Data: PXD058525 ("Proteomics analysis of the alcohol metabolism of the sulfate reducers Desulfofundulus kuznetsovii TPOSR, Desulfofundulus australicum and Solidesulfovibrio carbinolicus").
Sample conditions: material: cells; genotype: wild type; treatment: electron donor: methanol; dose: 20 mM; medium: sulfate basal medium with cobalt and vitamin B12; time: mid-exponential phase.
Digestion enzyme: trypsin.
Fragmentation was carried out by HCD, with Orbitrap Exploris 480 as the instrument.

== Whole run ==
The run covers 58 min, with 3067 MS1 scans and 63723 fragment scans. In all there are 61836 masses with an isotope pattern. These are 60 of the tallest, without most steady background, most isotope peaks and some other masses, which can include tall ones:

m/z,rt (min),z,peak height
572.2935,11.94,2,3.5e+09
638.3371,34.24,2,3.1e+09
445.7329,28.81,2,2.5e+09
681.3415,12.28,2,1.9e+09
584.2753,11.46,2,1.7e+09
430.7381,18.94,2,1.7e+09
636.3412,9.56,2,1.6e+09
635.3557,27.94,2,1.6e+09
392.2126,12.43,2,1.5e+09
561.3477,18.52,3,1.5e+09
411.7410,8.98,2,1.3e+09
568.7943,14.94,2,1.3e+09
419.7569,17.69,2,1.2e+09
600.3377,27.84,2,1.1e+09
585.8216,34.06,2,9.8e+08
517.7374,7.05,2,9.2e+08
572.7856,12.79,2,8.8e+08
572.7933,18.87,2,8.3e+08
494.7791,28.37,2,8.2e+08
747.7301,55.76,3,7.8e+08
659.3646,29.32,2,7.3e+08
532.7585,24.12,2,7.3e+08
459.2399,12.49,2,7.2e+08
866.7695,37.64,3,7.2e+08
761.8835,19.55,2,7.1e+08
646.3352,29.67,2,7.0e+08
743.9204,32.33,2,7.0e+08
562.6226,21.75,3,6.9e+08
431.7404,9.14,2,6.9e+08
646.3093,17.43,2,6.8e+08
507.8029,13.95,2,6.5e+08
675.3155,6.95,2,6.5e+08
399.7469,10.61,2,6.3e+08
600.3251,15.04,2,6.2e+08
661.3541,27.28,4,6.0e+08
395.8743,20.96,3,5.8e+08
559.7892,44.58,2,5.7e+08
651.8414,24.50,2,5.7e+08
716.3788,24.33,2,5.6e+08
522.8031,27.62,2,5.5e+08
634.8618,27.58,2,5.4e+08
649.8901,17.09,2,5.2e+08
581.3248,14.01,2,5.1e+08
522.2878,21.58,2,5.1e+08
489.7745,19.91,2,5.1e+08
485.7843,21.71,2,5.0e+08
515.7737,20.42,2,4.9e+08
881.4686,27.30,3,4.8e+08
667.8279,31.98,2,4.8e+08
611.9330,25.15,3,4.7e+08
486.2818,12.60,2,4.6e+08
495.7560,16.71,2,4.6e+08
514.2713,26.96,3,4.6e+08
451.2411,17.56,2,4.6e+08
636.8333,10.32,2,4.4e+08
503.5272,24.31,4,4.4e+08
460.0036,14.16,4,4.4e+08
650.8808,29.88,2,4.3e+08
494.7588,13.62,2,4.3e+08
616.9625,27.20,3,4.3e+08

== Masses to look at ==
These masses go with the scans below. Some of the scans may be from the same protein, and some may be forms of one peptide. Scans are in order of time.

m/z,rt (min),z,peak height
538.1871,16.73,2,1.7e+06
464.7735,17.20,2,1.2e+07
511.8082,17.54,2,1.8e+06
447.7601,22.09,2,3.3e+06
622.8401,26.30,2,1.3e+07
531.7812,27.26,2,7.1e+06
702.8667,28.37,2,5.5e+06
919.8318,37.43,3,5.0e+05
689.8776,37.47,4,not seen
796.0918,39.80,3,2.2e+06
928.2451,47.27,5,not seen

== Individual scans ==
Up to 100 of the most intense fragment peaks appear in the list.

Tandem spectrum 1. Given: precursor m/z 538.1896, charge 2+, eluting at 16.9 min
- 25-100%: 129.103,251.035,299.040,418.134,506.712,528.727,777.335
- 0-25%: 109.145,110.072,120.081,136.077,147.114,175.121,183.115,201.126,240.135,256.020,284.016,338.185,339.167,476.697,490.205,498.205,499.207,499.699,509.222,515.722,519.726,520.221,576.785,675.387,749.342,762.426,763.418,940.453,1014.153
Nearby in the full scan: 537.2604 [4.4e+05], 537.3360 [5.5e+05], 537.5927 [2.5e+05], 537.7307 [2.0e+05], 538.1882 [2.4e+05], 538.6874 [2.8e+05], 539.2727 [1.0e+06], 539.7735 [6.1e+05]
Suggested sequence: unassigned

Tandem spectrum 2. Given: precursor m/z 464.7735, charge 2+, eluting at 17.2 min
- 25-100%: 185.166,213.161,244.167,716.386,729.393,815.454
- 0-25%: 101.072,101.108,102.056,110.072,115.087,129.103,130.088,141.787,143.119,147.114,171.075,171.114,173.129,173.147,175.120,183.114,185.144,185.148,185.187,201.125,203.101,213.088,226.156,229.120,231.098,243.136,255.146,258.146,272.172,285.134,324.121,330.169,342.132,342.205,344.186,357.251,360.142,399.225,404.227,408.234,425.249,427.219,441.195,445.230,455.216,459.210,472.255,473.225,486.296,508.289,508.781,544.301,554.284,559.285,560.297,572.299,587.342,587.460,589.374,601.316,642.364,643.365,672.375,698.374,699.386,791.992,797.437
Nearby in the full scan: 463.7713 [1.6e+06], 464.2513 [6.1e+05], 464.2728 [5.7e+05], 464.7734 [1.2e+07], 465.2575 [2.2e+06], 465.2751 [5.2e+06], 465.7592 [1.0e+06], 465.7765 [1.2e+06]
Suggested sequence: IVETEIPK (near certain)
Protein: Uncharacterized protein (C3Y92_06790, A0A4P6HIQ8, Solidesulfovibrio carbinolicus)
Annotation: 101.108 = immonium K, 102.056 = immonium E, 129.103 = y1-18, 130.088 = y1-17, 147.114 = y1, 185.166 = a2, 213.088 = int. ET-18, 213.161 = b2, 226.156 = y2-18, 229.120 = int. VE, 231.098 = int. ET, 243.136 = int. EI, 244.167 = y2, 330.169 = int. VET, 342.132 = int. ETE-18, 342.205 = b3, 344.186 = int. TEI, 357.251 = y3, 360.142 = int. ETE, 399.225 = y7-18^2, 408.234 = y7^2, 459.210 = int. VETE, 473.225 = int. ETEI, 486.296 = y4, 544.301 = a5, 554.284 = b5-18, 572.299 = b5, 587.342 = y5, 698.374 = y6-18, 716.386 = y6, 797.437 = y7-18, 815.454 = y7
Probably co-isolated: SLGISAEPR/2 at m/z 465.26, with 175.120 = y1, 201.125 = b2, 258.146 = b3, 272.172 = y2, 472.255 = y4, 559.285 = y5, 672.375 = y6, 729.393 = y7

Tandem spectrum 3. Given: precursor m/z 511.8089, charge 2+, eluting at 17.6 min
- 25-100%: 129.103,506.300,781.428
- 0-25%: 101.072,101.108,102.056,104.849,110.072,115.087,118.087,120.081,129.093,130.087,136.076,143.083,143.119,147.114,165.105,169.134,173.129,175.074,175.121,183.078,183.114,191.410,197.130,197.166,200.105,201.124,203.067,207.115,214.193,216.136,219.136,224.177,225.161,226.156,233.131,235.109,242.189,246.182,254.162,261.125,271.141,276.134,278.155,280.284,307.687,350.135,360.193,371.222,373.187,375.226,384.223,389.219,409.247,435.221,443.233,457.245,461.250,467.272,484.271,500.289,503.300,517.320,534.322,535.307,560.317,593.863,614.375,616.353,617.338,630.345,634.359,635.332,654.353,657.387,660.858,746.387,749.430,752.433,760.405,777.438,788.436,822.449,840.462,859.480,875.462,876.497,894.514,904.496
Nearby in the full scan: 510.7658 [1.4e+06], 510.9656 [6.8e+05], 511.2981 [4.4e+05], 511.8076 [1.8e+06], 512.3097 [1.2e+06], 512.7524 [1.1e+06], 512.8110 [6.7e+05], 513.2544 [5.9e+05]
Suggested sequence: KIFQPYVK (near certain)
Protein: Uncharacterized protein (C3Y92_06790, A0A4P6HIQ8, Solidesulfovibrio carbinolicus)
Annotation: 101.072 = immonium Q, 101.108 = a1, 120.081 = immonium F, 129.103 = y1-18, 130.087 = y1-17, 136.076 = immonium Y, 147.114 = y1, 214.193 = a2, 224.177 = b2-18, 225.161 = b2-17, 233.131 = int. PY-28, 242.189 = b2, 246.182 = y2, 261.125 = int. PY, 276.134 = int. FQ, 307.687 = b5^2, 360.193 = int. PYV, 373.187 = int. FQP, 389.219 = b6^2, 409.247 = y3, 500.289 = b4-17, 503.300 = parent-17^2, 506.300 = y4, 517.320 = b4, 614.375 = b5, 617.338 = y5-17, 634.359 = y5, 760.405 = b6-17, 777.438 = b6, 781.428 = y6, 859.480 = b7-17, 876.497 = b7, 894.514 = y7
Probably co-isolated: FSDIVASQR/2 at m/z 511.77, with 175.121 = y1, 235.109 = b2, 350.135 = b3, 461.250 = y4, 560.317 = y5, 788.436 = y7, 875.462 = y8

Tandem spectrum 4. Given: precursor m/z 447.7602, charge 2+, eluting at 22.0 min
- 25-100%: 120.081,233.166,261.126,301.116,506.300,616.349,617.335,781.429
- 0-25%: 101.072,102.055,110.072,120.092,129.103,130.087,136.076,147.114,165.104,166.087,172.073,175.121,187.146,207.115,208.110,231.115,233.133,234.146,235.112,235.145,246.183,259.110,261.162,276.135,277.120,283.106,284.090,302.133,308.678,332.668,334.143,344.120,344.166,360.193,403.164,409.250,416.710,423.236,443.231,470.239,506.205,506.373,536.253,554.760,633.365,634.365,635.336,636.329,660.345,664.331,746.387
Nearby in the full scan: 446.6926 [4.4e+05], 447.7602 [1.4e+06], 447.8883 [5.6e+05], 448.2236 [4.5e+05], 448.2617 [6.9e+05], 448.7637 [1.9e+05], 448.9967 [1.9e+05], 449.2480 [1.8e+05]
Relative to scan 3, this peptide measures about 128.10 Da lighter. The peaks in common include that scan's y1, y2, y3, y4, y5 and y6.
Suggested sequence: IFQPYVK (near certain)
Protein: Uncharacterized protein (C3Y92_06790, A0A4P6HIQ8, Solidesulfovibrio carbinolicus)
Annotation: 101.072 = immonium Q, 120.081 = immonium F, 129.103 = y1-18, 130.087 = y1-17, 136.076 = immonium Y, 147.114 = y1, 233.166 = a2, 246.183 = y2, 261.126 = int. PY, 261.162 = b2, 276.135 = int. FQ, 360.193 = int. PYV, 409.250 = y3, 506.300 = y4, 536.253 = int. FQPY, 617.335 = y5-17, 634.365 = y5, 781.429 = y6

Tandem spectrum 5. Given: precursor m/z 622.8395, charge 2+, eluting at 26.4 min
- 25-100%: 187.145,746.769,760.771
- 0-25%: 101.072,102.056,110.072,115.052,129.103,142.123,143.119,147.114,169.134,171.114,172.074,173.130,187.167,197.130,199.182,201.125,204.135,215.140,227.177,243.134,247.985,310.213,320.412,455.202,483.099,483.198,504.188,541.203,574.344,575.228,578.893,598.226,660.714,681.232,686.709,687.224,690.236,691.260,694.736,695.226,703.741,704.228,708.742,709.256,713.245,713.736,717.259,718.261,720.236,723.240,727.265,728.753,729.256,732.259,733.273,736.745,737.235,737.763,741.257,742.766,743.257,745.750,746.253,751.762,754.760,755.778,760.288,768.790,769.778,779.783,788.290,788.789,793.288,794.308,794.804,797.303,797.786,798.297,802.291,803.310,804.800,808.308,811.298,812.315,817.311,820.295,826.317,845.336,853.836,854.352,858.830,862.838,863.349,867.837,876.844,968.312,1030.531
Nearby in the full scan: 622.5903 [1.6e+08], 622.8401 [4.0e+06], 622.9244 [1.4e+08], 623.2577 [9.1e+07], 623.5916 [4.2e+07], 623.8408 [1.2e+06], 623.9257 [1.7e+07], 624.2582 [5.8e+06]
Suggested sequence: TIENNVWLQK (likely)
Protein: Uncharacterized protein (C3Y92_06790, A0A4P6HIQ8, Solidesulfovibrio carbinolicus), if the peptide is right
Annotation: 101.072 = immonium Q, 102.056 = immonium E, 129.103 = y1-18, 147.114 = y1, 187.145 = a2, 197.130 = b2-18, 215.140 = b2, 574.344 = y4, 1030.531 = y8

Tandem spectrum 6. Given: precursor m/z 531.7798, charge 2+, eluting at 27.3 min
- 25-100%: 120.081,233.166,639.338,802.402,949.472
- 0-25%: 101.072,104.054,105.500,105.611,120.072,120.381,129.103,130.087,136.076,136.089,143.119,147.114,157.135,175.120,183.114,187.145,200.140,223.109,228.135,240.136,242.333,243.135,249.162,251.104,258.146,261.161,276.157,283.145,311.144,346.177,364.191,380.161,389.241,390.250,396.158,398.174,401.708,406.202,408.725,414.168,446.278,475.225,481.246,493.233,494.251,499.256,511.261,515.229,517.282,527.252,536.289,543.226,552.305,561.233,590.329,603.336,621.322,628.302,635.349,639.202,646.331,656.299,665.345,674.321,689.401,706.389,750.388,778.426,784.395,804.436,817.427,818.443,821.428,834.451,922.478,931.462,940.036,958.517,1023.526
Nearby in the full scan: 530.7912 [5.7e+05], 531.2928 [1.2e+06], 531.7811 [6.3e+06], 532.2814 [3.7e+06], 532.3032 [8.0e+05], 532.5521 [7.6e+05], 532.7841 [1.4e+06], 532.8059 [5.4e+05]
Suggested sequence: IFYSYIEK (near certain)
Protein: Uncharacterized protein (C3Y92_06790, A0A4P6HIQ8, Solidesulfovibrio carbinolicus)
Annotation: 120.081 = immonium F, 129.103 = y1-18, 130.087 = y1-17, 136.076 = immonium Y, 147.114 = y1, 223.109 = int. YS-28, 233.166 = a2, 243.135 = int. IE, 251.104 = int. YS, 258.146 = y2-18, 261.161 = b2, 276.157 = y2, 346.177 = int. SYI-18, 364.191 = int. SYI, 380.161 = int. FYS-18, 389.241 = y3, 396.158 = int. YSY-18, 398.174 = int. FYS, 401.708 = y6^2, 406.202 = int. YIE, 414.168 = int. YSY, 493.233 = int. SYIE, 511.261 = b4, 527.252 = int. YSYI, 552.305 = y4, 621.322 = y5-18, 639.338 = y5, 646.331 = a5, 674.321 = b5, 784.395 = y6-18, 802.402 = y6, 931.462 = y7-18, 949.472 = y7

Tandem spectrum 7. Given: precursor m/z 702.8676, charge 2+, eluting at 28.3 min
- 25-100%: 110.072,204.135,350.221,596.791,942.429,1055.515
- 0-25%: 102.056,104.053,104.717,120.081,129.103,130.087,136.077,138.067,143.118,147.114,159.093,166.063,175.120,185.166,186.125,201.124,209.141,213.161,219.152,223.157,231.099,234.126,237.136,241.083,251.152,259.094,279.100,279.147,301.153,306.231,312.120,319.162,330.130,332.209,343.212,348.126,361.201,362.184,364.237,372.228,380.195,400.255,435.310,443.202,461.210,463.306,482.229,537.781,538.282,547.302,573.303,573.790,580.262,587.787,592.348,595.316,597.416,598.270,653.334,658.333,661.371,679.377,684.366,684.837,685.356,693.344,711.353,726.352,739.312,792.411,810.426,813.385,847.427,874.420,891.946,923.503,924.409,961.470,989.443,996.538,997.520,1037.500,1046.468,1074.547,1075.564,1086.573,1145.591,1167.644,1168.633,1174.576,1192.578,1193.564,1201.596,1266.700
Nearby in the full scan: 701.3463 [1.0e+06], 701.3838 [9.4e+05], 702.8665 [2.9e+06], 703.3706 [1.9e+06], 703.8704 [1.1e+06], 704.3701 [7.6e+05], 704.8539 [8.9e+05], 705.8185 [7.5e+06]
Suggested sequence: VIHIESMLYDGK (near certain)
Protein: Uncharacterized protein (C3Y92_06790, A0A4P6HIQ8, Solidesulfovibrio carbinolicus)
Annotation: 102.056 = immonium E, 104.053 = immonium M, 110.072 = immonium H, 129.103 = y1-18, 130.087 = y1-17, 136.077 = immonium Y, 147.114 = y1, 185.166 = a2, 186.125 = y2-18, 204.135 = y2, 213.161 = b2, 223.157 = int. IH-28, 251.152 = int. IH, 279.100 = int. YD, 301.153 = y3-18, 319.162 = y3, 332.209 = b3-18, 348.126 = int. ESM, 350.221 = b3, 362.184 = int. HIE-18, 364.237 = int. IHI, 380.195 = int. HIE, 435.310 = a4, 461.210 = int. IESM, 463.306 = b4, 482.229 = y4, 587.787 = y10-18^2, 592.348 = b5, 595.316 = y5, 596.791 = y10^2, 653.334 = y11^2, 661.371 = b6-18, 679.377 = b6, 726.352 = y6, 792.411 = b7-18, 810.426 = b7, 813.385 = y7, 923.503 = b8, 924.409 = y8-18, 942.429 = y8, 1037.500 = y9-18, 1055.515 = y9, 1086.573 = b9, 1174.576 = y10-18, 1192.578 = y10, 1201.596 = b10

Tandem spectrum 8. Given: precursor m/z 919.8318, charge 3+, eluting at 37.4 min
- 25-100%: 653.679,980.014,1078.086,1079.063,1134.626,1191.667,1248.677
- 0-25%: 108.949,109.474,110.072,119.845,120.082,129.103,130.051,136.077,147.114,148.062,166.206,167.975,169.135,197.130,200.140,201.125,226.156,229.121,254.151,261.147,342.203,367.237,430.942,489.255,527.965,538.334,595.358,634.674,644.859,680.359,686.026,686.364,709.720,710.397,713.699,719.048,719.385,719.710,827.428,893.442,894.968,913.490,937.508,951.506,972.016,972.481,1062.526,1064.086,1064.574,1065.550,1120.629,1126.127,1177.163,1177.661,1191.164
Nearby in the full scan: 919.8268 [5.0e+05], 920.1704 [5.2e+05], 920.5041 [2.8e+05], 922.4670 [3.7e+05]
Suggested sequence: EIKREEFLSRPMGTNLGPVIIDLE isolated at M+1 (very likely)
Protein: Uncharacterized protein (C3Y92_06790, A0A4P6HIQ8, Solidesulfovibrio carbinolicus)
Annotation: 120.082 = immonium F, 130.051 = y1-18, 148.062 = y1, 169.135 = int. PV-28, 197.130 = int. PV, 201.125 = int. LS, 229.121 = int. ID, 254.151 = int. GPV, 261.147 = y2, 342.203 = int. IID, 367.237 = int. LGPV, 489.255 = y4, 644.859 = b10^2, 894.968 = b15^2, 913.490 = parent-18^3, 951.506 = b16^2, 980.014 = b17^2, 1078.086 = b19^2, 1134.626 = b20^2, 1191.164 = b21^2, 1191.667 = b21^2 M+1, 1248.677 = b22^2

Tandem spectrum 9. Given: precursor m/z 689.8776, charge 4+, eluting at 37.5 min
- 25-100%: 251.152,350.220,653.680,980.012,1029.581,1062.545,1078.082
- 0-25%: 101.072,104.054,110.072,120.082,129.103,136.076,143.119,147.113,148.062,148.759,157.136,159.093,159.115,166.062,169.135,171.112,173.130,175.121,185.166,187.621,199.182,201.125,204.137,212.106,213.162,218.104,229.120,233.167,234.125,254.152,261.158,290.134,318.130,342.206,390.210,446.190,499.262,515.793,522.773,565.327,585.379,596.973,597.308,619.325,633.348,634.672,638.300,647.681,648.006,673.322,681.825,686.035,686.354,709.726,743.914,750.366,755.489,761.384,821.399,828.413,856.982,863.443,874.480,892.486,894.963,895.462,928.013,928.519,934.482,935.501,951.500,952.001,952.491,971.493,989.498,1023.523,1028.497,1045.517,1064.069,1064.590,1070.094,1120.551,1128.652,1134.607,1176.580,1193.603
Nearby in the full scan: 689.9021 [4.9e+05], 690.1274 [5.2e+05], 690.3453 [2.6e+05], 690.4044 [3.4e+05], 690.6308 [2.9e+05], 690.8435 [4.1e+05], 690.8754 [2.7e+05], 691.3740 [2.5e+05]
Suggested sequence: EIKREEFLSRPMGTNLGPVIIDLE (toss-up)
Protein: Uncharacterized protein (C3Y92_06790, A0A4P6HIQ8, Solidesulfovibrio carbinolicus), if the peptide is right
Annotation: 104.054 = immonium M, 120.082 = immonium F, 148.062 = y1, 254.152 = int. GPV, 342.206 = int. IID, 596.973 = b15^3, 597.308 = b15^3 M+1, 634.672 = b16^3, 653.680 = b17^3, 686.035 = b18^3, 894.963 = b15^2, 895.462 = b15^2 M+1, 951.500 = b16^2, 952.001 = b16^2 M+1, 971.493 = b17-17^2, 980.012 = b17^2, 1064.590 = y10-18, 1078.082 = b19^2, 1134.607 = b20^2, 1193.603 = y21^2

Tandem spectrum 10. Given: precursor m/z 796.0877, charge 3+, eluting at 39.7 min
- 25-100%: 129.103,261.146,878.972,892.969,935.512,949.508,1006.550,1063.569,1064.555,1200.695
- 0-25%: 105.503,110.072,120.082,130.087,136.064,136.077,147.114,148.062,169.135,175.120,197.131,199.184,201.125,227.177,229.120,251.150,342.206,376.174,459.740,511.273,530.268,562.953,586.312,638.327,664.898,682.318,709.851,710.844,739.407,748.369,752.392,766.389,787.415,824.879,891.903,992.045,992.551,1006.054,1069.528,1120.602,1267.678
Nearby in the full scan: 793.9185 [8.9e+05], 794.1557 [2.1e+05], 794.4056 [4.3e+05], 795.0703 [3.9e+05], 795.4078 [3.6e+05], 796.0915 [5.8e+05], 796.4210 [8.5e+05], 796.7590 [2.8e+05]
Suggested sequence: REEFLSRPMGTNLGPVIIDLE (very likely)
Protein: Uncharacterized protein (C3Y92_06790, A0A4P6HIQ8, Solidesulfovibrio carbinolicus)
Annotation: 120.082 = immonium F, 148.062 = y1, 261.146 = y2, 342.206 = int. IID, 376.174 = y3, 459.740 = b7^2, 709.851 = b12^2, 766.389 = b13^2, 892.969 = b16^2, 949.508 = b17^2, 1006.054 = b18^2, 1006.550 = b18^2 M+1, 1063.569 = b19^2

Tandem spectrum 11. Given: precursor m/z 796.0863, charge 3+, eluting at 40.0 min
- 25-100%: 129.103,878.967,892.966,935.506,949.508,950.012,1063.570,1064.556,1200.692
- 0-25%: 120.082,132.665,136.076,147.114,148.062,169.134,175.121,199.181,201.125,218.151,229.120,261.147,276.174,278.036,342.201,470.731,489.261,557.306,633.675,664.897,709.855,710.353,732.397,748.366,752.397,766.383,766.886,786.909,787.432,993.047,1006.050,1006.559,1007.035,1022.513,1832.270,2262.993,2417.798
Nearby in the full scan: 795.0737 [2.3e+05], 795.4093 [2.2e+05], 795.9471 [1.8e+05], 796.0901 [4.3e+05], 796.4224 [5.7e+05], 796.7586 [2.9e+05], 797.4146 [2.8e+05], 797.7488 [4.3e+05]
The same precursor as scan 10 and at about the same time. The peaks in common include scan 10's b12^2, b16^2, b17^2, b18^2, b19^2, y1 and y2.
Suggested sequence: REEFLSRPMGTNLGPVIIDLE (very likely)
Protein: Uncharacterized protein (C3Y92_06790, A0A4P6HIQ8, Solidesulfovibrio carbinolicus)
Annotation: 120.082 = immonium F, 148.062 = y1, 261.147 = y2, 489.261 = y4, 709.855 = b12^2, 710.353 = b12^2 M+1, 892.966 = b16^2, 949.508 = b17^2, 950.012 = b17^2 M+1, 1006.050 = b18^2, 1006.559 = b18^2 M+1, 1063.570 = b19^2

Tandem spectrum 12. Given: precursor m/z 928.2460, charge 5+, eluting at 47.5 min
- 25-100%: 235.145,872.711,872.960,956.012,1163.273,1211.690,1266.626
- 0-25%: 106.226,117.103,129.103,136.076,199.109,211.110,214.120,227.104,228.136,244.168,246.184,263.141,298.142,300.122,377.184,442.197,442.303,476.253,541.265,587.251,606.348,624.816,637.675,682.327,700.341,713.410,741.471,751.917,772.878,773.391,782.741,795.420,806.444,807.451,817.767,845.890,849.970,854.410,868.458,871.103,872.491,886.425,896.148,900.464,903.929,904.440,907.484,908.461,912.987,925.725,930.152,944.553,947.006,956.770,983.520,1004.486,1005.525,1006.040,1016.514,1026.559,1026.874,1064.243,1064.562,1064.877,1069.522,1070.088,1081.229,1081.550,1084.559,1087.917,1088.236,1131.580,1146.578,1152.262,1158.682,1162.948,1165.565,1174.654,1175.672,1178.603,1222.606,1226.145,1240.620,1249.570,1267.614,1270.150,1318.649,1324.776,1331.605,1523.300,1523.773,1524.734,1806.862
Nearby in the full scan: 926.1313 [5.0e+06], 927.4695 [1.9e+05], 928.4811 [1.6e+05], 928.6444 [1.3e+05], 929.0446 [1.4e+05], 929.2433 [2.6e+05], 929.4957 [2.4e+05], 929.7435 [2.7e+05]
Suggested sequence: no confident match

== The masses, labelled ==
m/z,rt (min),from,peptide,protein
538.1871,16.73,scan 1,unassigned,-
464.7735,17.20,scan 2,IVETEIPK,Uncharacterized protein (A0A4P6HIQ8)
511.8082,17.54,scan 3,KIFQPYVK,Uncharacterized protein (A0A4P6HIQ8)
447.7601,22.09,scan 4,IFQPYVK,Uncharacterized protein (A0A4P6HIQ8)
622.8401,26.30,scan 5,TIENNVWLQK (uncertain),"Uncharacterized protein (A0A4P6HIQ8), if the peptide is right"
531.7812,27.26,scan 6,IFYSYIEK,Uncharacterized protein (A0A4P6HIQ8)
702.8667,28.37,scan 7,VIHIESMLYDGK,Uncharacterized protein (A0A4P6HIQ8)
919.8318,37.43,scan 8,EIKREEFLSRPMGTNLGPVIIDLE isolated at M+1,Uncharacterized protein (A0A4P6HIQ8)
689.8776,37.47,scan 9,EIKREEFLSRPMGTNLGPVIIDLE (only a guess),"Uncharacterized protein (A0A4P6HIQ8), if the peptide is right"
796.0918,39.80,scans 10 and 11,REEFLSRPMGTNLGPVIIDLE,Uncharacterized protein (A0A4P6HIQ8)
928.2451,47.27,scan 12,unassigned,-

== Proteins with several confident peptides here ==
- Scans 2, 3, 4, 6, 7, 8, 10 and 11: 7 peptides of Uncharacterized protein (C3Y92_06790, A0A4P6HIQ8, Solidesulfovibrio carbinolicus). These scans cover residues 14-21, 90-97, 131-138 and 149-184 of its 184 residues. Scans 5 and 9 may belong here too.